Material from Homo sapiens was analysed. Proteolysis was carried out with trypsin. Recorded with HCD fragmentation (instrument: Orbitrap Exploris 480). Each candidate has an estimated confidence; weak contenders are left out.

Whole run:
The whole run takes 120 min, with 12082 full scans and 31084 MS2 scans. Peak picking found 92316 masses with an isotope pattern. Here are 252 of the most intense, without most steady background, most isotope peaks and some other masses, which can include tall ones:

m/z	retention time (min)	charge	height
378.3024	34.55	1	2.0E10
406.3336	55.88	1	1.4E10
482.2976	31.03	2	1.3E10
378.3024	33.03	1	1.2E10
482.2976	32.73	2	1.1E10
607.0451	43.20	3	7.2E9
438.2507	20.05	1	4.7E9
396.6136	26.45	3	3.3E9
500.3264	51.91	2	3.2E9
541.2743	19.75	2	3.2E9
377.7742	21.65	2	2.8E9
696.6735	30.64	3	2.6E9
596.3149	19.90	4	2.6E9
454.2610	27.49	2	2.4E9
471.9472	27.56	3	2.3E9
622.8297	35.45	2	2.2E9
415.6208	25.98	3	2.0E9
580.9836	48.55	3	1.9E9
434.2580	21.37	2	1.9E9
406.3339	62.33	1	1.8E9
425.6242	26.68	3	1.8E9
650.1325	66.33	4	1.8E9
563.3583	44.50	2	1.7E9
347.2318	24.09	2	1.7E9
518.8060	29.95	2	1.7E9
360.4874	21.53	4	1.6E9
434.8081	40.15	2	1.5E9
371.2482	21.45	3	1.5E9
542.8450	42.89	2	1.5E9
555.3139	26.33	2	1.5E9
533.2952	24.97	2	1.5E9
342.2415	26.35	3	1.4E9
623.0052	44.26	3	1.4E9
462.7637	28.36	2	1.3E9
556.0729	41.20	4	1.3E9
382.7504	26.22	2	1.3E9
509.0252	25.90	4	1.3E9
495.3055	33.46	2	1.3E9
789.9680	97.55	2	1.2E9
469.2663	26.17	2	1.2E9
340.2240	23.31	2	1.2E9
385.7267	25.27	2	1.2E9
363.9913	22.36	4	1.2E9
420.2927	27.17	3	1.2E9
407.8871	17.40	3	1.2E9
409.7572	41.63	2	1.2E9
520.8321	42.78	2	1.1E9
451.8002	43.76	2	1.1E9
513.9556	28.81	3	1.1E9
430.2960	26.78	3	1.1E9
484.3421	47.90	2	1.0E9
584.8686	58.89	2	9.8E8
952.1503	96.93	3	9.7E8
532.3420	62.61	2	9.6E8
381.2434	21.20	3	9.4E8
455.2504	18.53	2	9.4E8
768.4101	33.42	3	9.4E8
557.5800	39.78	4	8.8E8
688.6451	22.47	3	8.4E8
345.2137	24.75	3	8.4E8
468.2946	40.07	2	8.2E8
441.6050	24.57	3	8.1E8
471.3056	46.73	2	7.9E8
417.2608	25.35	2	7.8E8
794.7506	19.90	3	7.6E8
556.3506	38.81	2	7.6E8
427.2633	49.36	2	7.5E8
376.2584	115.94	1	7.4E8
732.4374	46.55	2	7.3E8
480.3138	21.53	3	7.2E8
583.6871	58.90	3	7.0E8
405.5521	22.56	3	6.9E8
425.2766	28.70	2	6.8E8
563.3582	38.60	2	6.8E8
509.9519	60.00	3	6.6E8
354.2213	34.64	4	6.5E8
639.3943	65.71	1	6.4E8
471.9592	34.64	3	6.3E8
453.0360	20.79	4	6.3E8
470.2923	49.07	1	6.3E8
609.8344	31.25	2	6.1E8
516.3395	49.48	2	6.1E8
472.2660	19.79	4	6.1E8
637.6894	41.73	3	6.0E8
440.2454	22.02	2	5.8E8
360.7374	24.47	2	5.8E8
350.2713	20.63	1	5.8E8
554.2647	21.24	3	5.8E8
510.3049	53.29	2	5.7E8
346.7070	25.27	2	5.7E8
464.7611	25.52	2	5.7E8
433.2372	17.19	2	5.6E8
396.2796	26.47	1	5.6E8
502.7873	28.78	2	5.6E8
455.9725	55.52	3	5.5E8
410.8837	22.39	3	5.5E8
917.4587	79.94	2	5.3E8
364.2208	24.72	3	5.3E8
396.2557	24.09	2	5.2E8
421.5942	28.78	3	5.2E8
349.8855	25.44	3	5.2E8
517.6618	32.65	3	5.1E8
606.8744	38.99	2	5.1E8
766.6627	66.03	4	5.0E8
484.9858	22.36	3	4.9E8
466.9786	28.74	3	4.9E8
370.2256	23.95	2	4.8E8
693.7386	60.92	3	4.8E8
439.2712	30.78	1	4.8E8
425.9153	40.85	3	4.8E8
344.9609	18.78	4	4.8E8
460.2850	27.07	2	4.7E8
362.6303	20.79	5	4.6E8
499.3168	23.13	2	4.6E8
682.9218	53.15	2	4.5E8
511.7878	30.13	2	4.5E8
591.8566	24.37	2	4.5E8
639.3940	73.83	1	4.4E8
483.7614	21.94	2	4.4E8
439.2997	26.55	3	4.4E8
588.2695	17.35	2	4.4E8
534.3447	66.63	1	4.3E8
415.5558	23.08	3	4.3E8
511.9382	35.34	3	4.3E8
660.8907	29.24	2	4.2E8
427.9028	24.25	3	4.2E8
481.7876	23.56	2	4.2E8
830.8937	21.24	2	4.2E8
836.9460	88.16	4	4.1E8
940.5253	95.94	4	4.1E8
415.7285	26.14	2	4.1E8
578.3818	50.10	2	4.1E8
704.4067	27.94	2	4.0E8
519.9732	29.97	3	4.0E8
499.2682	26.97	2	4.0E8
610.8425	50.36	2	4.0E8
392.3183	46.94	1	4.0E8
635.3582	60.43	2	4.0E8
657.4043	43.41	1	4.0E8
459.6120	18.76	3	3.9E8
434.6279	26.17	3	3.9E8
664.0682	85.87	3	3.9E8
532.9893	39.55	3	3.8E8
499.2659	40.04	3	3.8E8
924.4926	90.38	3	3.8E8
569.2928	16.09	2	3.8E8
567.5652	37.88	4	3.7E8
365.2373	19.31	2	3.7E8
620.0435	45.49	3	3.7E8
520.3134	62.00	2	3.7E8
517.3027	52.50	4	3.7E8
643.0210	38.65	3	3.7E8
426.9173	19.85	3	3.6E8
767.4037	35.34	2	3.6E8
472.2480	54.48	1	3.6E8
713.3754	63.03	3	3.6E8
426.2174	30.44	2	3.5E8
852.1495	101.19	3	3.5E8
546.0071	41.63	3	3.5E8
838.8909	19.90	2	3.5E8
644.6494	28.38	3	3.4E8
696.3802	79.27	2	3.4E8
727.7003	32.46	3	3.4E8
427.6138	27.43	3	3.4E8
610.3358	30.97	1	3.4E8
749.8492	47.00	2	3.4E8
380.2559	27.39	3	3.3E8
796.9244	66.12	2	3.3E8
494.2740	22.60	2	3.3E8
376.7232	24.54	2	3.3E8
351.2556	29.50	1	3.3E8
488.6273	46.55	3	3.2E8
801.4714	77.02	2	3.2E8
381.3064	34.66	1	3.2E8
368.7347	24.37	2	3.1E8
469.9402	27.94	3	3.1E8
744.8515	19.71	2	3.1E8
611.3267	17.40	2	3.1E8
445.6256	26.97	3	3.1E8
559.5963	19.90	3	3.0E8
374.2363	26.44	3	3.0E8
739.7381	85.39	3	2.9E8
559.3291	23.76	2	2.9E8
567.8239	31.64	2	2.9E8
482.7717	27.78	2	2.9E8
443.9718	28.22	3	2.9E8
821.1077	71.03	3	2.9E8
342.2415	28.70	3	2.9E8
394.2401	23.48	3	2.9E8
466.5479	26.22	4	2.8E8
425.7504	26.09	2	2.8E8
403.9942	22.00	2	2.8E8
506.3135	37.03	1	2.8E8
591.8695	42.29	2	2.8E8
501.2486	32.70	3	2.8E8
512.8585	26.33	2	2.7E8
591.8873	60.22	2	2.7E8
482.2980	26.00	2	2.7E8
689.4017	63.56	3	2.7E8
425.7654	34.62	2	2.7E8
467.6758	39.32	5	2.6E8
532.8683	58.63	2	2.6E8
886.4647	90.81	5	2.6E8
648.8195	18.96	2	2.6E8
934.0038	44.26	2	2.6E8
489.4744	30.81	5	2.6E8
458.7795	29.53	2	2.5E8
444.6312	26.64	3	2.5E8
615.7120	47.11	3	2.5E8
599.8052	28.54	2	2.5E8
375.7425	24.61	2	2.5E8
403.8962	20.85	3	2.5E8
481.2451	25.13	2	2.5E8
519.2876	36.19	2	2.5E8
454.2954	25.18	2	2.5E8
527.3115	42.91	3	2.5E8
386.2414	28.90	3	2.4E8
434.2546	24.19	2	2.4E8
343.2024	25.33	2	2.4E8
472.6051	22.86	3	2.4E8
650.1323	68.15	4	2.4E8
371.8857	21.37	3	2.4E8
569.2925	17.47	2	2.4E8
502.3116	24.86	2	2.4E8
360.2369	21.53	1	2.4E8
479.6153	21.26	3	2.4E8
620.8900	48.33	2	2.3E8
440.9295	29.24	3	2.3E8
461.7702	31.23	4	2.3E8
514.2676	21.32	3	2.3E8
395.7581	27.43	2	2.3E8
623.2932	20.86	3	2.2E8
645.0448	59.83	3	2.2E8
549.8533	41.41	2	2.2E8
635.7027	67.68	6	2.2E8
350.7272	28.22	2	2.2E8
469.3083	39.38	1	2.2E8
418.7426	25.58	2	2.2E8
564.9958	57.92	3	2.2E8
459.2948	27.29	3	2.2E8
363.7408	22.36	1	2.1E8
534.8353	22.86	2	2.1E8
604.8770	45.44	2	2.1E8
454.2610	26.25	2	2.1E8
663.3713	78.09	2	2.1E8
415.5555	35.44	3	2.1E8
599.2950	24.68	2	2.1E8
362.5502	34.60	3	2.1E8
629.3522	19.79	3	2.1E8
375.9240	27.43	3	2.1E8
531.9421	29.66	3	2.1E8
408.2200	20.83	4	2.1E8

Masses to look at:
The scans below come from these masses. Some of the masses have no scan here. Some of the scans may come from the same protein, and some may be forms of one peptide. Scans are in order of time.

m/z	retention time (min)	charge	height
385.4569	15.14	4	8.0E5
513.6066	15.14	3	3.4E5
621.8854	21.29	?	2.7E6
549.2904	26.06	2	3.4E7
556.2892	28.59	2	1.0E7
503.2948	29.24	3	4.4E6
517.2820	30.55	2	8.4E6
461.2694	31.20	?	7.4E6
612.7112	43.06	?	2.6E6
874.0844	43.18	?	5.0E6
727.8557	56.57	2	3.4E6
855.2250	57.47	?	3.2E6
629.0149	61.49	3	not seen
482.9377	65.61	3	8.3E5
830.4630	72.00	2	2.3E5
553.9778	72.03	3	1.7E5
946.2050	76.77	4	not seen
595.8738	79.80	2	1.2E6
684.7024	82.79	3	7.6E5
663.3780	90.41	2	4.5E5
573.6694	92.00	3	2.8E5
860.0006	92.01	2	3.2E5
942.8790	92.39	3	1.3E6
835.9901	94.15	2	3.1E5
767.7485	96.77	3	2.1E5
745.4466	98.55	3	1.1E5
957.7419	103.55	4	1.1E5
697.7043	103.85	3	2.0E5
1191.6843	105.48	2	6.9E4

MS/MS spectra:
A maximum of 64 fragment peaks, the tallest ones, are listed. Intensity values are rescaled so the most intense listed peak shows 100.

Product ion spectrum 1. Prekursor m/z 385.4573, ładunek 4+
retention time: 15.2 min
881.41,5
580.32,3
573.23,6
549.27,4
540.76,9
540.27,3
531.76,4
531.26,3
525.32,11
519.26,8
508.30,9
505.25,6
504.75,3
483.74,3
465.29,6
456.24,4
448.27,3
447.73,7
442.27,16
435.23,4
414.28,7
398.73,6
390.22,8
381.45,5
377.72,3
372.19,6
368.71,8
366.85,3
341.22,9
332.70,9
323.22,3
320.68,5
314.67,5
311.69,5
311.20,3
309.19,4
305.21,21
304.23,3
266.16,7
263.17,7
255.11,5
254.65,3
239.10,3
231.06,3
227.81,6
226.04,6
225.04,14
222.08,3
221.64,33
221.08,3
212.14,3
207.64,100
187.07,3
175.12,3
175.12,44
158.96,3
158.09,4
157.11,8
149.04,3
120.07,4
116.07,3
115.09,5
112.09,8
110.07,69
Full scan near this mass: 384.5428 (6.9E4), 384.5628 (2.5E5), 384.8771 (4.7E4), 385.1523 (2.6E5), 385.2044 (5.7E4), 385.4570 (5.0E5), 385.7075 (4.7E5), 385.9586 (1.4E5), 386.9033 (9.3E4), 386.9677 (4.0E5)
Annotation: 110.07 -> imm. H | 175.12 -> y1+ | 221.64 -> b1++ | 305.21 -> tag ion | 442.27 -> b1+ | 525.32 -> y4+ | 332.70 -> y5-NH3++ | 341.22 -> y5++ | 508.30 -> y4-NH3+ | 540.76 -> y9-NH3++ | 112.09 -> imm. R-NH3 | 157.11 -> y1-H2O+ | 390.22 -> y6-NH3++ | 263.17 -> y4++ | 447.73 -> y7-NH3++ | 266.16 -> y6+++ | 414.28 -> a1+ | 227.81 -> y5+++ | 505.25 -> y8-NH3++ | 398.73 -> y6++ | 372.19 -> b4++ | 314.67 -> b3++ | 158.09 -> y1-NH3+ | 456.24 -> y7++ | 549.27 -> y9++ | 540.27 -> y9-H2O++ | 254.65 -> y4-NH3++ | 231.06 -> internal-DD | 187.07 -> internal-AD | 504.75 -> y8-H2O++
ID: [+304.2071]-HADDDRPPRR
Certainty: near certain, 99%
Protein: Eukaryotic translation initiation factor 3 subunit A (EIF3A, Q14152)

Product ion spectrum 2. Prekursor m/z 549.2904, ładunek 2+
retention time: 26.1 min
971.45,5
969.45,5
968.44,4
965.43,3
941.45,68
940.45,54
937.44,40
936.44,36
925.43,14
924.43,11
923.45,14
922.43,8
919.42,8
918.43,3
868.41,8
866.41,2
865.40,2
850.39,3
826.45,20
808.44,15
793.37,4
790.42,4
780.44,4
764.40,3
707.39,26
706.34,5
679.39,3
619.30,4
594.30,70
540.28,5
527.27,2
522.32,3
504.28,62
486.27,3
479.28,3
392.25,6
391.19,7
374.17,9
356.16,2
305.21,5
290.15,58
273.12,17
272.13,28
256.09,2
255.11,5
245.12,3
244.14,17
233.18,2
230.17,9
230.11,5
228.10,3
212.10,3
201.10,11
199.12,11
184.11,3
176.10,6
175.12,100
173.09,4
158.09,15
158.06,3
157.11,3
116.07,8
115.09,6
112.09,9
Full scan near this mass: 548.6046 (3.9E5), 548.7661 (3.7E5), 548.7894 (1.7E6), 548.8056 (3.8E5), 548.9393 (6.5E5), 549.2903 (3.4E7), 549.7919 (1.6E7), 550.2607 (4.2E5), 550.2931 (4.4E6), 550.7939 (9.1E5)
Annotation: 175.12 -> y1+ | 594.30 -> b3+ | 504.28 -> y4+ | 290.15 -> y2+ | 272.13 -> y2-H2O+ | 707.39 -> b4+ | 273.12 -> y2-NH3+ | 158.09 -> y1-NH3+ | 808.44 -> b5+ | 112.09 -> imm. R-NH3 | 374.17 -> y3-NH3+ | 391.19 -> y3+ | 392.25 -> b1+ | 540.28 -> p-H2O++ | 706.34 -> y6+ | 305.21 -> tag ion | 790.42 -> b5-H2O+ | 780.44 -> a5+ | 619.30 -> y5+ | 486.27 -> y4-H2O+ | 679.39 -> a4+ | 157.11 -> y1-H2O+ | 479.28 -> b2+
ID: [+304.2071]-SSDLTDR
Certainty: near certain, 99%
Protein: Aquaporin-1 (AQP1, P29972)

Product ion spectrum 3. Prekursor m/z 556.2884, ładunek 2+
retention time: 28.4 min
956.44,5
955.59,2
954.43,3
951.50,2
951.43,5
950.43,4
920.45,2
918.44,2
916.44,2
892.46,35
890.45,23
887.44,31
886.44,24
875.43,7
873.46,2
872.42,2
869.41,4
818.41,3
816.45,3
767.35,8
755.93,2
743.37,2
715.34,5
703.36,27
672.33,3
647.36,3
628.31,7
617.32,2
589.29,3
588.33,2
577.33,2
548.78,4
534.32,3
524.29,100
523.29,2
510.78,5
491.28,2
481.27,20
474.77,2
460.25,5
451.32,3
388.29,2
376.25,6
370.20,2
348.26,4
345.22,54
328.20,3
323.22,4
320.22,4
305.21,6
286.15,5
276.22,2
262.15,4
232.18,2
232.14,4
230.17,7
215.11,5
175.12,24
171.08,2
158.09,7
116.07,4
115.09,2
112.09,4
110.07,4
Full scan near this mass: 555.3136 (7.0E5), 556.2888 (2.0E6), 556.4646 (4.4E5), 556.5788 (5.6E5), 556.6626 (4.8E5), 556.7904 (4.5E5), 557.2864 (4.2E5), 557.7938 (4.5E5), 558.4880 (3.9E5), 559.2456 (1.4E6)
Annotation: 524.29 -> p-CH4SO++ | 345.22 -> y3+ | 703.36 -> b4-CH4SO+ | 175.12 -> y1+ | 767.35 -> b4+ | 158.09 -> y1-NH3+ | 376.25 -> b1+ | 305.21 -> tag ion | 460.25 -> y4+ | 215.11 -> y2-NH3+ | 112.09 -> imm. R-NH3 | 232.14 -> y2+ | 348.26 -> a1+ | 589.29 -> y5+ | 328.20 -> y3-NH3+ | 672.33 -> y6-CH4SO+ | 523.29 -> b2+ | 588.33 -> b3-CH4SO+ | 873.46 -> b6-CH4SO+
ID: [+304.2071]-AM[+15.9949]EDLGR
Certainty: near certain, 99%
Protein: Long-chain-fatty-acid--CoA ligase 1 (ACSL1, P33121)

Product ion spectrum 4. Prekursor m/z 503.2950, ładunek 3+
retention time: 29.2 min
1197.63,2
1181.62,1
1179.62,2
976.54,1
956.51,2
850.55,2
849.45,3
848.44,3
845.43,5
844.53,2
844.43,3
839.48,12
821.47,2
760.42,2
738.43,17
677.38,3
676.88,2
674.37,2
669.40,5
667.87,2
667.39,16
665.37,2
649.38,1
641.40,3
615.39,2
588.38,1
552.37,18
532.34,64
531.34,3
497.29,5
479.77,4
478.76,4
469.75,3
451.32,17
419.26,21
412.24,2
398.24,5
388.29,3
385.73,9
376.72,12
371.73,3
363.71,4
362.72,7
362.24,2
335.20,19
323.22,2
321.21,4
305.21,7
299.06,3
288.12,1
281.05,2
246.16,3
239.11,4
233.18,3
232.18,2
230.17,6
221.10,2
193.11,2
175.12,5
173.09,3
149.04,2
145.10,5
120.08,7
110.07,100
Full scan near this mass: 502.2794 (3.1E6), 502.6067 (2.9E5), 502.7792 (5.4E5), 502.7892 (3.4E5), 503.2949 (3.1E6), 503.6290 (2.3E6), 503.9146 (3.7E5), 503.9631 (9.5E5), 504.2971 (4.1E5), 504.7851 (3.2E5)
Annotation: 110.07 -> imm. H | 532.34 -> b3+ | 419.26 -> b2+ | 335.20 -> b4++ | 552.37 -> y2+ | 738.43 -> y4+ | 451.32 -> y1+ | 667.39 -> y3+ | 839.48 -> y5+ | 376.72 -> b5-H2O++ | 385.73 -> b5++ | 305.21 -> tag ion | 669.40 -> b4+ | 497.29 -> p-H2O+++ | 145.10 -> internal-TA-CO | 479.77 -> y6-H2O++ | 478.76 -> b7++ | 239.11 -> internal-HT | 469.75 -> b7-H2O++ | 641.40 -> a4+ | 173.09 -> internal-TA | 412.24 -> b6-H2O++ | 956.51 -> b7+ | 362.24 -> b1+ | 821.47 -> y5-H2O+ | 221.10 -> internal-HT-H2O | 976.54 -> y6+ | 649.38 -> y3-H2O+ | 288.12 -> internal-TAD
ID: [+304.2071]-GGIHTADTK[+304.2071]
Certainty: near certain, 99%
Protein: RNA 3'-terminal phosphate cyclase (RTCA, O00442)

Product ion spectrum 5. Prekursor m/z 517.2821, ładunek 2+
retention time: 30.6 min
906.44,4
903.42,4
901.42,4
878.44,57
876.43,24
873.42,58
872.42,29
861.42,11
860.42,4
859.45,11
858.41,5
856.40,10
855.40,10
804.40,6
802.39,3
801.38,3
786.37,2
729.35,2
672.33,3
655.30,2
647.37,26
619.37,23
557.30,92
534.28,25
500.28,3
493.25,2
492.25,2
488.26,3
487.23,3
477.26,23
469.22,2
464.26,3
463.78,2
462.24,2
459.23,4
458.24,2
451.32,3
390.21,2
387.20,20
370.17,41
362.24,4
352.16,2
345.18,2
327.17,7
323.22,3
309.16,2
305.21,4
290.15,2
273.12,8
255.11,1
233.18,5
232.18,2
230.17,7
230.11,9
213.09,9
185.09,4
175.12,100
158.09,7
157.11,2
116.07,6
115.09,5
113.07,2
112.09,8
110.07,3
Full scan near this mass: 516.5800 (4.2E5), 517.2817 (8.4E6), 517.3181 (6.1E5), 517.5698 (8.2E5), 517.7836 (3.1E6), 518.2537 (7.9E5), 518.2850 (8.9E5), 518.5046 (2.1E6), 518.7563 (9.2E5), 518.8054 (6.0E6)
Annotation: 175.12 -> y1+ | 557.30 -> y5+ | 370.17 -> y3-NH3+ | 647.37 -> b4+ | 534.28 -> b3+ | 619.37 -> a4+ | 477.26 -> b2+ | 387.20 -> y3+ | 859.45 -> b6+ | 213.09 -> internal-PD | 112.09 -> imm. R-NH3 | 273.12 -> y2-NH3+ | 158.09 -> y1-NH3+ | 362.24 -> b1+ | 185.09 -> internal-PD-CO | 305.21 -> tag ion | 500.28 -> y4+ | 672.33 -> y6+ | 157.11 -> y1-H2O+ | 655.30 -> y6-NH3+ | 290.15 -> y2+
ID: [+304.2071]-GDGIPDR
Certainty: near certain, 99%
Protein: Immunoglobulin lambda variable 4-3 (IGLV4-3, A0A075B6K6) (or a close relative)

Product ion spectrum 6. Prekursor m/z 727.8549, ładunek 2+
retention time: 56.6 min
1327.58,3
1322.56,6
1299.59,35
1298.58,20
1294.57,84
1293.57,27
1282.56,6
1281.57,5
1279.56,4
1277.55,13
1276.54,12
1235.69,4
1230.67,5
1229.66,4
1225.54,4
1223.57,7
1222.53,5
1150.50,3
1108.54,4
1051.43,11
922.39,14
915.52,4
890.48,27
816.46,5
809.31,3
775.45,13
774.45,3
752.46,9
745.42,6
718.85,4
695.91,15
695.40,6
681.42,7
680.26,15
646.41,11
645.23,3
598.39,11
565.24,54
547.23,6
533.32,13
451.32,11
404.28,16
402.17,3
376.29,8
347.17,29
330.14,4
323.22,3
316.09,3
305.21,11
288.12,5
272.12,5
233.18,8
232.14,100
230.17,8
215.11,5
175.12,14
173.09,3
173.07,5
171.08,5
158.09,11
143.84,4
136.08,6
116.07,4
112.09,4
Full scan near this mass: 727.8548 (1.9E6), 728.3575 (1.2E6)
Annotation: 232.14 -> y2+ | 404.28 -> b1+ | 175.12 -> y1+ | 922.39 -> y7+ | 533.32 -> b2+ | 646.41 -> b3+ | 1051.43 -> y8+ | 158.09 -> y1-NH3+ | 305.21 -> tag ion | 376.29 -> a1+ | 1223.57 -> b7+ | 215.11 -> y2-NH3+ | 718.85 -> p-H2O++ | 112.09 -> imm. R-NH3 | 809.31 -> y6+
ID: [+304.2071]-VELQC[+57.0215]EC[+57.0215]GR
Certainty: near certain, 98%
Protein: Transcriptional repressor NF-X1 (NFX1, Q12986)

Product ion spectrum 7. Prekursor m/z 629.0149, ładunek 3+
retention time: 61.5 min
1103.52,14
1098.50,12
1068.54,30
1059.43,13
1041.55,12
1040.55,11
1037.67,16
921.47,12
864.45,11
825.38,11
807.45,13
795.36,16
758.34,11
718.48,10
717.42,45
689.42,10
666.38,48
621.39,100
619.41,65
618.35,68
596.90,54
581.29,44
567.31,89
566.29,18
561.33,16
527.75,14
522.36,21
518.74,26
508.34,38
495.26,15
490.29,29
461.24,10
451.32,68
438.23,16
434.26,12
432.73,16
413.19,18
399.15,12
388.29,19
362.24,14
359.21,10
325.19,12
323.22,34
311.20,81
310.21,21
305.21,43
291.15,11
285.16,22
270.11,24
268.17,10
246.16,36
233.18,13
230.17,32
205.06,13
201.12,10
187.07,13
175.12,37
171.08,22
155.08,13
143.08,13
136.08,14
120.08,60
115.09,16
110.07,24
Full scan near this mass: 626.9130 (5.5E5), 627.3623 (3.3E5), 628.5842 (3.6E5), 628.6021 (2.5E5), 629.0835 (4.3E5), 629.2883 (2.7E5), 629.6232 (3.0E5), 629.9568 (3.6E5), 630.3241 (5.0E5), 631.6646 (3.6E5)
Annotation: 451.32 -> y1+ | 619.41 -> y3+ | 581.29 -> b2+ | 305.21 -> tag ion | 310.21 -> y3++ | 522.36 -> y2+ | 434.26 -> b1+ | 825.38 -> b4+ | 718.48 -> y4+
ID: [+304.2071]-EM[+15.9949]PM[+15.9949]QTLVPAK[+304.2071]
Certainty: near certain, 99%
Protein: Prosaposin (PSAP, P07602)

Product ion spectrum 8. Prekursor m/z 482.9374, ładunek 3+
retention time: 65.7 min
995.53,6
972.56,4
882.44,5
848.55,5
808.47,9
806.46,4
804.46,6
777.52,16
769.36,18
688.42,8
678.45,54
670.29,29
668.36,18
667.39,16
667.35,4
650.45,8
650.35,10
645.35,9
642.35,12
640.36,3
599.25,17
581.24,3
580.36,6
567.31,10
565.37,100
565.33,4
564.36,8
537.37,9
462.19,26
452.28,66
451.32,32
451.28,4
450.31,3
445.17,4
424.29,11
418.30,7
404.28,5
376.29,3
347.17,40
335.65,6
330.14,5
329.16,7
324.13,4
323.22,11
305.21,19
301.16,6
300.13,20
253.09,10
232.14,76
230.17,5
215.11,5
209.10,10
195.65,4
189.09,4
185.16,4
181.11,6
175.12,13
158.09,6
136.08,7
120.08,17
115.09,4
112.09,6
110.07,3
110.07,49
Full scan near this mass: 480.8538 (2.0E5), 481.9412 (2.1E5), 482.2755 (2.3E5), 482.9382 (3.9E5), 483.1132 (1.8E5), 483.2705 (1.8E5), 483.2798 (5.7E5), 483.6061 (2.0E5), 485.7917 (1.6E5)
Annotation: 565.37 -> b2+ | 232.14 -> y2+ | 452.28 -> b1+ | 678.45 -> b3+ | 110.07 -> imm. H | 347.17 -> y3+ | 670.29 -> y6+ | 462.19 -> y4+ | 300.13 -> y5++ | 305.21 -> tag ion | 769.36 -> y7+ | 120.08 -> imm. F | 599.25 -> y5+ | 777.52 -> b4+ | 175.12 -> y1+ | 424.29 -> a1+ | 209.10 -> internal-AH | 253.09 -> internal-HD | 537.37 -> a2+ | 650.45 -> a3+ | 329.16 -> y3-H2O+ | 995.53 -> y9+ | 181.11 -> internal-AH-CO | 335.65 -> y6++ | 158.09 -> y1-NH3+ | 112.09 -> imm. R-NH3 | 330.14 -> y3-NH3+ | 882.44 -> y8+ | 215.11 -> y2-NH3+ | 848.55 -> b5+ | 324.13 -> internal-AHD | 445.17 -> y4-NH3+ | 581.24 -> y5-H2O+
ID: [+304.2071]-FLIVAHDDGR
Certainty: near certain, 99%
Protein: Fascin (FSCN1, Q16658)

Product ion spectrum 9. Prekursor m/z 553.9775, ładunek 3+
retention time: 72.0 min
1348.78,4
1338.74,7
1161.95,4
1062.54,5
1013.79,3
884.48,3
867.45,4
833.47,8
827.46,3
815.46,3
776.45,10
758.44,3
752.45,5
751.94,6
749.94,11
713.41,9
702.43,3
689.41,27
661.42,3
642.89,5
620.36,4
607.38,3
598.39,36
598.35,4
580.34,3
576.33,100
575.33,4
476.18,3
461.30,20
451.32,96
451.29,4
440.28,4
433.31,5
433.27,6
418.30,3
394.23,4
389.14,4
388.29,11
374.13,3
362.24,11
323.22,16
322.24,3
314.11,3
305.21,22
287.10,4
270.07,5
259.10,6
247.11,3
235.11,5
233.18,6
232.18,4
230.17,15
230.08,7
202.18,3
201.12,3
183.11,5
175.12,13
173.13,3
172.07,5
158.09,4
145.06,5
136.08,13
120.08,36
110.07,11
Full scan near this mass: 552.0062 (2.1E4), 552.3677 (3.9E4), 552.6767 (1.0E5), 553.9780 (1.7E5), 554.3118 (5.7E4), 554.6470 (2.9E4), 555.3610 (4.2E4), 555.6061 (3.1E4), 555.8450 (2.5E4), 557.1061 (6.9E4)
Annotation: 576.33 -> b3+ | 451.32 -> y1+ | 598.39 -> y2+ | 120.08 -> imm. F | 689.41 -> b4+ | 305.21 -> tag ion | 461.30 -> b2+ | 362.24 -> b1+ | 776.45 -> b5+ | 713.41 -> y3+ | 833.47 -> b6+ | 230.08 -> internal-ND | 259.10 -> internal-SGN | 145.06 -> internal-SG | 183.11 -> internal-LS-H2O | 1062.54 -> b8+ | 172.07 -> internal-GN | 433.31 -> a2+ | 287.10 -> internal-GND | 867.45 -> y5-NH3+ | 827.46 -> y4+ | 173.13 -> internal-LS-CO | 374.13 -> internal-SGND | 815.46 -> b6-H2O+ | 661.42 -> a4+ | 884.48 -> y5+ | 201.12 -> internal-LS | 758.44 -> b5-H2O+
ID: [+304.2071]-GVDLSGNDFK[+304.2071]
Certainty: near certain, 99%
Protein: Protein flightless-1 homolog (FLII, Q13045)

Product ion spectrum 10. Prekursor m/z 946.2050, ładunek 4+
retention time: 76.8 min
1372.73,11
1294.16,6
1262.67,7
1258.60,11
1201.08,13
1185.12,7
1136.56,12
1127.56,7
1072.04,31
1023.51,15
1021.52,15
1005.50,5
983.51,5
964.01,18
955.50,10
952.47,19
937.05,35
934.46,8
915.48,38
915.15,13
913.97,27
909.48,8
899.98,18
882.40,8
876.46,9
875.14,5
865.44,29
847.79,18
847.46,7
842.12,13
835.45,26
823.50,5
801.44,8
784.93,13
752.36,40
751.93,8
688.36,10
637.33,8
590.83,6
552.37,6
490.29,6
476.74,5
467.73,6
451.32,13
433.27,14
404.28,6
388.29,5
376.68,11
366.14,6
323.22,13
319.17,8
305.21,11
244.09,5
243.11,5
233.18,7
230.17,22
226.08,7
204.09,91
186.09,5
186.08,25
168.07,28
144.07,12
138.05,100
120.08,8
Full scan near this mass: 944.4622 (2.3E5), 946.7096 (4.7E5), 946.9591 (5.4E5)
Annotation: 752.36 -> b4+ | 1072.04 -> y15++ | 865.44 -> b5+ | 835.45 -> y11++ | 952.47 -> b6+ | 899.98 -> y12++ | 964.01 -> y13++ | 1023.51 -> b7+ | 1021.52 -> y14++ | 433.27 -> b1+ | 784.93 -> y10++ | 451.32 -> y1+ | 1201.08 -> y17++ | 1136.56 -> y16++ | 305.21 -> tag ion | 1258.60 -> y18++ | 688.36 -> b4-CH4SO+ | 955.50 -> y13-NH3++ | 801.44 -> b5-CH4SO+ | 934.46 -> b6-H2O+ | 637.33 -> b3+ | 120.08 -> imm. F | 1127.56 -> y16-H2O++ | 490.29 -> b2+ | 590.83 -> y7++ | 552.37 -> y2+ | 823.50 -> y4+ | 1005.50 -> b7-H2O+
ID: [+304.2071]-QGM[+15.9949]DLSANQDEETDQETFQLEIDRDTK[+304.2071] as its M+1 isotope
Certainty: near certain, 99%
Protein: Fascin (FSCN1, Q16658)

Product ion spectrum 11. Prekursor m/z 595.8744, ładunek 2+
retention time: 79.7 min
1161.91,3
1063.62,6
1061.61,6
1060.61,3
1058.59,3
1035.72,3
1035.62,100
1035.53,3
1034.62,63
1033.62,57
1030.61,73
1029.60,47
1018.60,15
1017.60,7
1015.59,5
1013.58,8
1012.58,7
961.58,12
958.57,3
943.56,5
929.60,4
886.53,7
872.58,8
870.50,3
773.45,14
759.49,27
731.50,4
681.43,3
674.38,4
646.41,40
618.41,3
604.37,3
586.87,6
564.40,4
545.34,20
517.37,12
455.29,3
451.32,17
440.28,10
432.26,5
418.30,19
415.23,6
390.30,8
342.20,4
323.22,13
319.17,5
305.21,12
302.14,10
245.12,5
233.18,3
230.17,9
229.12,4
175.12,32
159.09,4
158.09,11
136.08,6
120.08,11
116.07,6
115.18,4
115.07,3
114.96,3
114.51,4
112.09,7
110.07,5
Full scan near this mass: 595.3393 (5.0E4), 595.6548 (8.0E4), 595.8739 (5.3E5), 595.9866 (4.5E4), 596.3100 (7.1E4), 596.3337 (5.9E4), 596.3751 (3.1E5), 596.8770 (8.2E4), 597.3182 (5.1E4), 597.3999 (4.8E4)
Annotation: 646.41 -> b3+ | 175.12 -> y1+ | 759.49 -> b4+ | 545.34 -> y5+ | 418.30 -> b1+ | 773.45 -> y7+ | 305.21 -> tag ion | 517.37 -> b2+ | 158.09 -> y1-NH3+ | 302.14 -> y3-NH3+ | 390.30 -> a1+ | 872.58 -> b5+ | 112.09 -> imm. R-NH3 | 586.87 -> p-H2O++ | 415.23 -> y4-NH3+ | 432.26 -> y4+ | 245.12 -> y2-NH3+ | 319.17 -> y3+ | 731.50 -> a4+ | 674.38 -> y6+ | 342.20 -> internal-VEI | 929.60 -> b6+ | 618.41 -> a3+ | 455.29 -> internal-VEII
ID: [+304.2071]-LVEIIGSR
Certainty: near certain, 99%
Protein: Ethylmalonyl-CoA decarboxylase (ECHDC1, Q9NTX5)

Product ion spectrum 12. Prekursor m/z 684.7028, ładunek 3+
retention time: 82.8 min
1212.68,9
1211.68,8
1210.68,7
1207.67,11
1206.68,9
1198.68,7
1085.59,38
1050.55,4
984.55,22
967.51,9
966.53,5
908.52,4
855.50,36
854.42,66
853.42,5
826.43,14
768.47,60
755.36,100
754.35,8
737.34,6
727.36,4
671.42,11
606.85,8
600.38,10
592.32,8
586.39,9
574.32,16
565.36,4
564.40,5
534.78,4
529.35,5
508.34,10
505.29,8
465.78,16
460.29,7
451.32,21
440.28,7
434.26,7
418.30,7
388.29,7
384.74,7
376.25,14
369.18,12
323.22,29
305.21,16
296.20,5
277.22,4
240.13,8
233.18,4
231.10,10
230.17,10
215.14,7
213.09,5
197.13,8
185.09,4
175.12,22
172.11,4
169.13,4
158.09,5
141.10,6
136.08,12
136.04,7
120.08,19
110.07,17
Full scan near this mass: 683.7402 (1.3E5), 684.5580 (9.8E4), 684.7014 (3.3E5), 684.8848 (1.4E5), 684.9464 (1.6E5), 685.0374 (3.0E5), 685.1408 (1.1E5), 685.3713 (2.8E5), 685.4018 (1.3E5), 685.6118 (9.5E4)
Annotation: 755.36 -> b4+ | 854.42 -> b5+ | 768.47 -> y7+ | 1085.59 -> y10+ | 855.50 -> y8+ | 984.55 -> y9+ | 175.12 -> y1+ | 305.21 -> tag ion | 574.32 -> b3-H2O+ | 826.43 -> a5+ | 671.42 -> y6+ | 600.38 -> y5+ | 231.10 -> internal-TE | 967.51 -> b6+ | 592.32 -> b3+ | 505.29 -> b2+ | 197.13 -> internal-IT-H2O | 240.13 -> internal-PAA | 215.14 -> internal-IT | 1198.68 -> y11+ | 384.74 -> y7++ | 434.26 -> b1+ | 737.34 -> b4-H2O+ | 213.09 -> internal-TE-H2O | 529.35 -> y4+ | 158.09 -> y1-NH3+ | 966.53 -> y9-H2O+ | 185.09 -> internal-SP | 727.36 -> a4+ | 1050.55 -> b7-H2O+
ID: [+304.2071]-EASM[+31.9898]VITESPAALQLR
Certainty: very likely, 90%
Protein: Stomatin (STOM, P27105)

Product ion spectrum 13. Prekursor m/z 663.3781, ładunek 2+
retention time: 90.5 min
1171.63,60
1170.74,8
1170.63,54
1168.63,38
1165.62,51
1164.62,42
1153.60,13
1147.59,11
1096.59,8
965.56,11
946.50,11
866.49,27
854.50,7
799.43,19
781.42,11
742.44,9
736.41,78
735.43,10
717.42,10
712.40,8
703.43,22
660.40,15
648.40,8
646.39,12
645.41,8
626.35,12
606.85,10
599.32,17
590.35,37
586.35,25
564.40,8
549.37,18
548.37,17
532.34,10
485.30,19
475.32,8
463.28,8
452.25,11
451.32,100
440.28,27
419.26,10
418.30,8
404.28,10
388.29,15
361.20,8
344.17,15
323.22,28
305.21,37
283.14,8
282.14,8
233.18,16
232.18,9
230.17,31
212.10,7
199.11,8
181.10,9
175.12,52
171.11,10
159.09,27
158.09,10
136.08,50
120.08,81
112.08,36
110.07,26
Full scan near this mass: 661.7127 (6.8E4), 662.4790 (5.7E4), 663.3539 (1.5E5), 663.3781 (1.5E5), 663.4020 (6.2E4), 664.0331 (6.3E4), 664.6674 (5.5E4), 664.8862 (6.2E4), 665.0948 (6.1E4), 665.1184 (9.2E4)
Annotation: 736.41 -> y5+ | 175.12 -> y1+ | 136.08 -> imm. Y | 590.35 -> b3+ | 305.21 -> tag ion | 866.49 -> b5+ | 159.09 -> imm. W | 703.43 -> b4+ | 344.17 -> y2-NH3+ | 965.56 -> b6+ | 158.09 -> y1-NH3+ | 361.20 -> y2+ | 475.32 -> b2+
ID: [+304.2071]-GLDIYVWR
Certainty: near certain, 99%
Protein: Protein flightless-1 homolog (FLII, Q13045)

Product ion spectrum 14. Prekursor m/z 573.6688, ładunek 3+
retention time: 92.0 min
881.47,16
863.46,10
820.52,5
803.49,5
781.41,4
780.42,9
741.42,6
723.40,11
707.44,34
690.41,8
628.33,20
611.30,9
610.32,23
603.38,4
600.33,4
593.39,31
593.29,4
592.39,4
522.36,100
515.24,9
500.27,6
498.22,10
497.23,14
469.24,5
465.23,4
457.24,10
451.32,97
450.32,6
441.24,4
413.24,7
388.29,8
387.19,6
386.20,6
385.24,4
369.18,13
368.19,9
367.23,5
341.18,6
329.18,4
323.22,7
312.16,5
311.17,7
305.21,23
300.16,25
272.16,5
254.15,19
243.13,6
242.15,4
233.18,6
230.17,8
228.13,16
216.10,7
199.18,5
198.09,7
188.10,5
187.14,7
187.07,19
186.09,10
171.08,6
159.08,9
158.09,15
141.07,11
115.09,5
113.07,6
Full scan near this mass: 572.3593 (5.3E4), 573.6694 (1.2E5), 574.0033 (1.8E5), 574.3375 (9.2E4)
Annotation: 522.36 -> y2+ | 451.32 -> y1+ | 707.44 -> y4+ | 593.39 -> y3+ | 300.16 -> internal-LGE | 305.21 -> tag ion | 610.32 -> b6-H2O+ | 628.33 -> b6+ | 254.15 -> internal-IGT-H2O | 187.07 -> internal-GE | 881.47 -> b9-H2O+ | 228.13 -> internal-LN | 158.09 -> internal-NA-CO | 497.23 -> b5-H2O+ | 369.18 -> b4-NH3+ | 141.07 -> internal-GT-H2O | 723.40 -> b7-H2O+ | 498.22 -> b5-NH3+ | 186.09 -> internal-NA | 611.30 -> b6-NH3+ | 159.08 -> internal-GT | 780.42 -> b8-H2O+ | 368.19 -> b4-H2O+ | 515.24 -> b5+ | 690.41 -> y4-NH3+ | 198.09 -> b2-H2O+ | 413.24 -> internal-LGEL | 311.17 -> b3-H2O+ | 216.10 -> b2+ | 387.19 -> internal-SLGE | 741.42 -> b7+ | 243.13 -> internal-EL | 386.20 -> b4+ | 312.16 -> b3-NH3+ | 820.52 -> y5+ | 272.16 -> internal-IGT | 188.10 -> a2+ | 803.49 -> y5-NH3+ | 600.33 -> a6+ | 781.41 -> b8-NH3+ | 385.24 -> internal-LIGT | 329.18 -> b3+
ID: QSLGELIGTLNAAK[+304.2071]
Certainty: near certain, 99%
Protein: Triosephosphate isomerase (TPI1, P60174)

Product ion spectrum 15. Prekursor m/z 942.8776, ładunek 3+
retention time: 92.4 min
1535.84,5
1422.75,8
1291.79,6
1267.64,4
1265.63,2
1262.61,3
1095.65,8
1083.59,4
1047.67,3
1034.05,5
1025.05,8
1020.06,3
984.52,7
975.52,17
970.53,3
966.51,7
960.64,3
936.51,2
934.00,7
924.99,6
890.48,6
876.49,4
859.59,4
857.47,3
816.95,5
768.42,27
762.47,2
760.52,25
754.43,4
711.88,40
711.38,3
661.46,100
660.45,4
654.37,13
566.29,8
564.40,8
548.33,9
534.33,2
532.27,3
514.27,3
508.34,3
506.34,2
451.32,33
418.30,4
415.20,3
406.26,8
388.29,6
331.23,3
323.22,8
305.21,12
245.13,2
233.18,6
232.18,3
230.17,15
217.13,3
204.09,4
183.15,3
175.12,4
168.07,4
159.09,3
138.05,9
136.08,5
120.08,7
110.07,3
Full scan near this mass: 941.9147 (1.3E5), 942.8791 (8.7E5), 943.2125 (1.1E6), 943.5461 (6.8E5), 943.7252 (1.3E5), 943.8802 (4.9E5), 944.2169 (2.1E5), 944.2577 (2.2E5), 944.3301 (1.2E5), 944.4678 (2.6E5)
Annotation: 661.46 -> y3+ | 711.88 -> b7++ | 451.32 -> y1+ | 768.42 -> b8++ | 760.52 -> y4+ | 975.52 -> b12-H2O++ | 654.37 -> b6++ | 305.21 -> tag ion | 548.33 -> b4++ | 564.40 -> y2+ | 1422.75 -> b7+ | 566.29 -> b2+ | 1025.05 -> b13-H2O++ | 1095.65 -> b4+ | 406.26 -> b1+ | 120.08 -> imm. F | 934.00 -> b11++ | 984.52 -> b12++ | 890.48 -> b10++ | 1291.79 -> y9+ | 924.99 -> b11-H2O++ | 1535.84 -> b8+ | 1034.05 -> b13++ | 816.95 -> b9++ | 1083.59 -> b14++ | 859.59 -> y5+ | 532.27 -> internal-PFSTV | 1047.67 -> y7+ | 857.47 -> internal-PK[+304.2071]PDD | 960.64 -> y6+ | 217.13 -> internal-PF-CO | 331.23 -> y3++ | 245.13 -> internal-PF
ID: [+304.2071]-TC[+57.0215]PK[+304.2071]PDDLPFSTVVPLK[+304.2071]
Certainty: near certain, 99%
Protein: Beta-2-glycoprotein 1 (APOH, P02749)

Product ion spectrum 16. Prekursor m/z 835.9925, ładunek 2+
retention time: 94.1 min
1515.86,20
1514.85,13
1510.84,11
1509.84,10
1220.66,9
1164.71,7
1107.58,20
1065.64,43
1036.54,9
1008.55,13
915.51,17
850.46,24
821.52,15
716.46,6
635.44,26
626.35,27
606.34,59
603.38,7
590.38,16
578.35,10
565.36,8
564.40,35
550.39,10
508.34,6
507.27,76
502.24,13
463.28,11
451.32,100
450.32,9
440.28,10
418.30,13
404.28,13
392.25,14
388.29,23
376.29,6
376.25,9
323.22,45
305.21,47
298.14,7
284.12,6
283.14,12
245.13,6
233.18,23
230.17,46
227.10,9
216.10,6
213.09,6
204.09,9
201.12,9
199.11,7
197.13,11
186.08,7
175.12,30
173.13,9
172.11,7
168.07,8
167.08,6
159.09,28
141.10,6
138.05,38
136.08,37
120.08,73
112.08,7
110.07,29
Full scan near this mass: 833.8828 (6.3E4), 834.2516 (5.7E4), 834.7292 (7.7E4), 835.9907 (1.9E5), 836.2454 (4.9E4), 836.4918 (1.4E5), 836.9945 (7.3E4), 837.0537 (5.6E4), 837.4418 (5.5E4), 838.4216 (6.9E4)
Annotation: 451.32 -> y1+ | 507.27 -> b2+ | 120.08 -> imm. F | 606.34 -> b3+ | 305.21 -> tag ion | 1065.64 -> y6+ | 564.40 -> y2+ | 159.09 -> imm. W | 635.44 -> y3+ | 850.46 -> b5+ | 1107.58 -> b7+ | 821.52 -> y4+ | 392.25 -> b1+ | 502.24 -> internal-PFWA | 1008.55 -> a6+ | 197.13 -> internal-VP | 578.35 -> a3+ | 1036.54 -> b6+ | 1220.66 -> b8+ | 1164.71 -> y7+ | 245.13 -> internal-PF
ID: [+304.2071]-SDVPFWAIK[+304.2071]
Certainty: near certain, 99%
Protein: Cathepsin F (CTSF, Q9UBX1)

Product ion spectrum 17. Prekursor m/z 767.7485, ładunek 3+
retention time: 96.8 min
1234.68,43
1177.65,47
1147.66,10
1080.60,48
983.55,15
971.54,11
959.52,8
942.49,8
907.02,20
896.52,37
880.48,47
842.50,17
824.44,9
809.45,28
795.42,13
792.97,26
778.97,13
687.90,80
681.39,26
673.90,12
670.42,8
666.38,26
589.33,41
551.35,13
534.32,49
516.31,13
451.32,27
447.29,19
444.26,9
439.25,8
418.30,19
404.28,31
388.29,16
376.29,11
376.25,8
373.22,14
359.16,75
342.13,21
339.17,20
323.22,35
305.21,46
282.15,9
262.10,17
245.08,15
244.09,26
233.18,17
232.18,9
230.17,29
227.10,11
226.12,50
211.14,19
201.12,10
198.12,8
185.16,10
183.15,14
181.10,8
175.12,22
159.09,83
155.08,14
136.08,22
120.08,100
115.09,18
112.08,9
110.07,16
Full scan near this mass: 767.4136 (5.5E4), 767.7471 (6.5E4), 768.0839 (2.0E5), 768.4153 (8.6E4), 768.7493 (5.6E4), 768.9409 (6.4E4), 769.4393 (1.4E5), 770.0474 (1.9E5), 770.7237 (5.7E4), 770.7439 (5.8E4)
Annotation: 120.08 -> imm. F | 159.09 -> imm. W | 534.32 -> b3+ | 1080.60 -> y10+ | 880.48 -> b6+ | 1177.65 -> y11+ | 305.21 -> tag ion | 1234.68 -> y12+ | 589.33 -> y11++ | 896.52 -> y8+ | 809.45 -> b5+ | 681.39 -> b4+ | 175.12 -> y1+ | 339.17 -> internal-GPPS | 447.29 -> b2+ | 983.55 -> y9+ | 155.08 -> internal-GP | 373.22 -> y3+ | 516.31 -> b3-H2O+ | 227.10 -> internal-PE | 444.26 -> y4+ | 282.15 -> internal-PPS | 670.42 -> y6+ | 376.25 -> b1+
ID: [+304.2071]-AASFQAWGPPSPELLAPTR as its M+1 isotope
Certainty: near certain, 99%
Protein: Cathepsin F (CTSF, Q9UBX1)

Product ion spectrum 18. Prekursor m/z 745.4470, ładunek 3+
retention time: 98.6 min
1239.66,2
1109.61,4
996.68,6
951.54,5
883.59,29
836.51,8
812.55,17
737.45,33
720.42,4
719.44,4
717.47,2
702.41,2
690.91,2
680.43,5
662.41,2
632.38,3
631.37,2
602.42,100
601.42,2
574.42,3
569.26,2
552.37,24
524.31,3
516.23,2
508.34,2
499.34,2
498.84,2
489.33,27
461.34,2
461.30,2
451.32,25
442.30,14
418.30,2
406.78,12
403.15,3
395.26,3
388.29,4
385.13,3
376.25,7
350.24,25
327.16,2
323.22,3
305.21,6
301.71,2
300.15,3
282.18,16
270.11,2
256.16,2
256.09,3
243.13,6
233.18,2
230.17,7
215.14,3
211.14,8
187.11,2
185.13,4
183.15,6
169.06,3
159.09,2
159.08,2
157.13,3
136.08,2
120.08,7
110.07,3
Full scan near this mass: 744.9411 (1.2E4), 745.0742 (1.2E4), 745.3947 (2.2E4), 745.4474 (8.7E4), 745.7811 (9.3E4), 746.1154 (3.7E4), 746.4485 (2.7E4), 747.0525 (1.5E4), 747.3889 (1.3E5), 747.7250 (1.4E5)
Annotation: 602.42 -> b3+ | 737.45 -> y4+ | 883.59 -> b6+ | 489.33 -> b2+ | 451.32 -> y1+ | 552.37 -> y2+ | 812.55 -> b5+ | 282.18 -> internal-PLA | 211.14 -> internal-IP | 836.51 -> y5+ | 376.25 -> b1+ | 243.13 -> internal-LE | 183.15 -> internal-IP-CO | 305.21 -> tag ion | 996.68 -> b7+ | 680.43 -> y3+ | 951.54 -> y6+ | 719.44 -> y4-H2O+ | 1109.61 -> y8+ | 185.13 -> internal-LA | 720.42 -> y4-NH3+ | 157.13 -> internal-LA-CO | 300.15 -> internal-LEG | 395.26 -> internal-IPLA | 574.42 -> a3+ | 524.31 -> internal-PLALE | 215.14 -> internal-LE-CO | 403.15 -> internal-EGTD | 461.34 -> a2+ | 159.08 -> internal-GT | 662.41 -> y3-H2O+
ID: [+304.2071]-ALIPLALEGTDVGQTK[+304.2071]
Certainty: near certain, 99%
Protein: Protein unc-45 homolog A (UNC45A, Q9H3U1)

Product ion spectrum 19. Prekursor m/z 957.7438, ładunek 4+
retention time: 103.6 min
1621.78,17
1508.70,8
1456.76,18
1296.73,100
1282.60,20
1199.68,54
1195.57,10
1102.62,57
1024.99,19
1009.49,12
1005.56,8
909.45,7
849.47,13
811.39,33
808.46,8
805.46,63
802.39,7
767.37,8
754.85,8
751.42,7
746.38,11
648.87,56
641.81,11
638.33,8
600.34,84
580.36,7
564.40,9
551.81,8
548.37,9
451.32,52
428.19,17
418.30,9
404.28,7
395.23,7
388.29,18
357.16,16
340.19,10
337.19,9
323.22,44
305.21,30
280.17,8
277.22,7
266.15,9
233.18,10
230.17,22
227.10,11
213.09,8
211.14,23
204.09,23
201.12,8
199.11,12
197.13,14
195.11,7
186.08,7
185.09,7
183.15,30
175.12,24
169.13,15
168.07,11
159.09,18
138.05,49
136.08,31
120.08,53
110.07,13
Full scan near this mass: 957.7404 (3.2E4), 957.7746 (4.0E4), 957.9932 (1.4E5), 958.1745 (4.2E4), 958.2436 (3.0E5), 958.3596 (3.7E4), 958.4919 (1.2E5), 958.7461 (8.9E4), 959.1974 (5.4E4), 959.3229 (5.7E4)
Annotation: 1296.73 -> y12+ | 600.34 -> y11++ | 805.46 -> y7+ | 1102.62 -> y10+ | 648.87 -> y12++ | 1199.68 -> y11+ | 120.08 -> imm. F | 811.39 -> b11++ | 183.15 -> internal-LP-CO | 305.21 -> tag ion | 175.12 -> y1+ | 211.14 -> internal-LP | 1282.60 -> b8+ | 1024.99 -> b15++ | 159.09 -> imm. W | 1456.76 -> y13+ | 1621.78 -> b11+ | 428.19 -> internal-PVC[+57.0215]A | 357.16 -> internal-PVC[+57.0215] | 169.13 -> internal-PV-CO | 197.13 -> internal-PV | 1009.49 -> b6+ | 199.11 -> internal-PT | 641.81 -> b8++ | 227.10 -> internal-PE | 340.19 -> internal-PEL | 1195.57 -> b7+ | 638.33 -> internal-PVC[+57.0215]API | 1005.56 -> y9+ | 754.85 -> b10++ | 551.81 -> y10++ | 1508.70 -> b10+ | 201.12 -> internal-SI | 802.39 -> b11-H2O++ | 909.45 -> b13++ | 185.09 -> internal-SP | 195.11 -> internal-PP | 395.23 -> internal-PPSI
ID: C[+57.0215]TEEGK[+304.2071]WSPELPVC[+57.0215]APIIC[+57.0215]PPPSIPTFATLR
Certainty: very likely, 90%
Protein: Beta-2-glycoprotein 1 (APOH, P02749)

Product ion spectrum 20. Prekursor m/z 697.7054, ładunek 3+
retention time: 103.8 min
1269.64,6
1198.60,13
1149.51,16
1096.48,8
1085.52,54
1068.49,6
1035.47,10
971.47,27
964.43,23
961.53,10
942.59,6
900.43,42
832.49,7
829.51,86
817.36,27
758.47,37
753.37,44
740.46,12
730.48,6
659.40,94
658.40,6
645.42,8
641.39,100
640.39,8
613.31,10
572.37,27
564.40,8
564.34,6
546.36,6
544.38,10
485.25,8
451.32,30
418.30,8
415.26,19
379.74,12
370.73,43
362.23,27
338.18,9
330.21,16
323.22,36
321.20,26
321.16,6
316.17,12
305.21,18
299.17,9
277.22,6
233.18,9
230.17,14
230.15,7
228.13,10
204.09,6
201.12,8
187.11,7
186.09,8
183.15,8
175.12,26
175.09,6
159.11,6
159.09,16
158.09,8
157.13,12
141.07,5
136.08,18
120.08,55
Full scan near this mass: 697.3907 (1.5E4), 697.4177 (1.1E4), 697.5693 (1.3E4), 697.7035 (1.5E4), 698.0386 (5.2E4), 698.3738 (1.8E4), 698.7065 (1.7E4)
Annotation: 641.39 -> b4-H2O+ | 659.40 -> b4+ | 829.51 -> b6+ | 120.08 -> imm. F | 1085.52 -> y9-CH4SO+ | 753.37 -> y6-CH4SO+ | 900.43 -> y7-CH4SO+ | 758.47 -> b5+ | 362.23 -> b1+ | 572.37 -> b3+ | 971.47 -> y8-CH4SO+ | 817.36 -> y6+ | 175.12 -> y1+ | 964.43 -> y7+ | 136.08 -> imm. Y | 305.21 -> tag ion | 1149.51 -> y9+ | 1198.60 -> y10-CH4SO+ | 740.46 -> b5-H2O+ | 228.13 -> internal-IN | 1035.47 -> y8+ | 544.38 -> a3+ | 613.31 -> y4+ | 338.18 -> y2+ | 299.17 -> internal-AIN | 485.25 -> y3+ | 158.09 -> y1-NH3+ | 186.09 -> internal-NA | 201.12 -> internal-IS | 187.11 -> internal-SV | 1269.64 -> y11-CH4SO+ | 730.48 -> a5+ | 159.11 -> internal-SV-CO | 942.59 -> b7+ | 321.16 -> y2-NH3+
ID: [+304.2071]-GPISVAINAFGM[+15.9949]QFYR
Certainty: near certain, 99%
Protein: Cathepsin F (CTSF, Q9UBX1)

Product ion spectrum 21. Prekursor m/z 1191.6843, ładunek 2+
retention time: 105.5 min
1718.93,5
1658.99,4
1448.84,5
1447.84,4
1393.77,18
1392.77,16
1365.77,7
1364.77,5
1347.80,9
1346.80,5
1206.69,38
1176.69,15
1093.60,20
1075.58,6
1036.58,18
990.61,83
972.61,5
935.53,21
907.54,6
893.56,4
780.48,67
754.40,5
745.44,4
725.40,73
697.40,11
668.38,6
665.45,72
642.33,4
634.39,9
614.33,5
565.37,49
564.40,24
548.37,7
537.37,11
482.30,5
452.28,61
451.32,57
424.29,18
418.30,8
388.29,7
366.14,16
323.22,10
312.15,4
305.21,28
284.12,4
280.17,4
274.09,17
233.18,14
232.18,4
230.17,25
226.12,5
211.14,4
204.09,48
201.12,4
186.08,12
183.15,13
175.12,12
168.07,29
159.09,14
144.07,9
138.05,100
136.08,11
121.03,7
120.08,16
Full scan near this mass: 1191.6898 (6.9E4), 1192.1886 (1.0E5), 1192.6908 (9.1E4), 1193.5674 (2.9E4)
Annotation: 990.61 -> y6+ | 725.40 -> b3+ | 665.45 -> y3+ | 780.48 -> y4+ | 452.28 -> b1+ | 451.32 -> y1+ | 565.37 -> b2+ | 1206.69 -> b8+ | 305.21 -> tag ion | 564.40 -> y2+ | 935.53 -> b5+ | 1093.60 -> b7+ | 1036.58 -> b6+ | 1393.77 -> b9+ isotope | 424.29 -> a1+ | 1392.77 -> b9+ | 120.08 -> imm. F | 1176.69 -> y7+ | 159.09 -> imm. W | 183.15 -> internal-PL-CO | 537.37 -> a2+ | 697.40 -> a3+ | 1365.77 -> a9+ isotope | 907.54 -> a5+ | 668.38 -> internal-PLTGLW | 1075.58 -> b7-H2O+ | 482.30 -> internal-PLTGL | 1346.80 -> y9+ | 972.61 -> y6-H2O+ | 1364.77 -> a9+ | 1448.84 -> y10+ isotope | 211.14 -> internal-PL | 1447.84 -> y10+ | 893.56 -> y5+
ID: [+304.2071]-FIC[+57.0215]PLTGLWPIN[+0.9840]TLK[+304.2071]
Certainty: near certain, 99%
Protein: Beta-2-glycoprotein 1 (APOH, P02749)

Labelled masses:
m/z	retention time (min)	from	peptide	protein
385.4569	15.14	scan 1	[+304.2071]-HADDDRPPRR	EIF3A
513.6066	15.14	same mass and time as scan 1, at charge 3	[+304.2071]-HADDDRPPRR	EIF3A
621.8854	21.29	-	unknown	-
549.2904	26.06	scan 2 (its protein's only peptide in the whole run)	[+304.2071]-SSDLTDR	AQP1 (rests on one peptide)
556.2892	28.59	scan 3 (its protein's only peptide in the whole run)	[+304.2071]-AM[+15.9949]EDLGR	ACSL1 (rests on one peptide)
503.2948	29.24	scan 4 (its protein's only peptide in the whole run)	[+304.2071]-GGIHTADTK[+304.2071]	RTCA (rests on one peptide)
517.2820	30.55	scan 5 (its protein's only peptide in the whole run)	[+304.2071]-GDGIPDR	IGLV4-3 (or a close relative) (rests on one peptide)
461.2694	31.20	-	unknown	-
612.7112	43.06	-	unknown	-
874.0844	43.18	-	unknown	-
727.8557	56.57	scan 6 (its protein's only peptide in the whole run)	[+304.2071]-VELQC[+57.0215]EC[+57.0215]GR	NFX1 (rests on one peptide)
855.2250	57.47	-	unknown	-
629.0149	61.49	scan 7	[+304.2071]-EM[+15.9949]PM[+15.9949]QTLVPAK[+304.2071]	PSAP
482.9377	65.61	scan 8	[+304.2071]-FLIVAHDDGR	FSCN1
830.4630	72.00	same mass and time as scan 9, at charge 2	[+304.2071]-GVDLSGNDFK[+304.2071]	FLII
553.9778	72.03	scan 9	[+304.2071]-GVDLSGNDFK[+304.2071]	FLII
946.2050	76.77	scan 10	[+304.2071]-QGM[+15.9949]DLSANQDEETDQETFQLEIDRDTK[+304.2071] as its M+1 isotope	FSCN1
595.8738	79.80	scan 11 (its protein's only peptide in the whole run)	[+304.2071]-LVEIIGSR	ECHDC1 (rests on one peptide)
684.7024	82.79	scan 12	[+304.2071]-EASM[+31.9898]VITESPAALQLR	STOM
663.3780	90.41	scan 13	[+304.2071]-GLDIYVWR	FLII
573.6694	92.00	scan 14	QSLGELIGTLNAAK[+304.2071]	TPI1
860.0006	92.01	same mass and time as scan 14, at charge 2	QSLGELIGTLNAAK[+304.2071]	TPI1
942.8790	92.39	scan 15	[+304.2071]-TC[+57.0215]PK[+304.2071]PDDLPFSTVVPLK[+304.2071]	APOH
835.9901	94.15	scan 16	[+304.2071]-SDVPFWAIK[+304.2071]	CTSF
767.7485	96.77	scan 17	[+304.2071]-AASFQAWGPPSPELLAPTR as its M+1 isotope	CTSF
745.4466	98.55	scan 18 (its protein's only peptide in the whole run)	[+304.2071]-ALIPLALEGTDVGQTK[+304.2071]	UNC45A (rests on one peptide)
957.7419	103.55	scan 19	C[+57.0215]TEEGK[+304.2071]WSPELPVC[+57.0215]APIIC[+57.0215]PPPSIPTFATLR	APOH
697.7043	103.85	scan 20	[+304.2071]-GPISVAINAFGM[+15.9949]QFYR	CTSF
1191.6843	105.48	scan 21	[+304.2071]-FIC[+57.0215]PLTGLWPIN[+0.9840]TLK[+304.2071]	APOH

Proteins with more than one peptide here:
- Scans 8 and 10: 2 peptides of Fascin (FSCN1, Q16658). These scans cover residues 91-100 and 277-303 of its 493 residues.
- Scans 9 and 13: 2 peptides of Protein flightless-1 homolog (FLII, Q13045). These scans cover residues 12-21 and 653-660 of its 1269 residues.
- Scans 15, 19 and 21: 3 peptides of Beta-2-glycoprotein 1 (APOH, P02749). These scans cover residues 22-38, 64-78 and 124-154 of its 345 residues.
- Scans 16, 17 and 20: 3 peptides of Cathepsin F (CTSF, Q9UBX1). These scans cover residues 26-44, 398-413 and 442-450 of its 484 residues.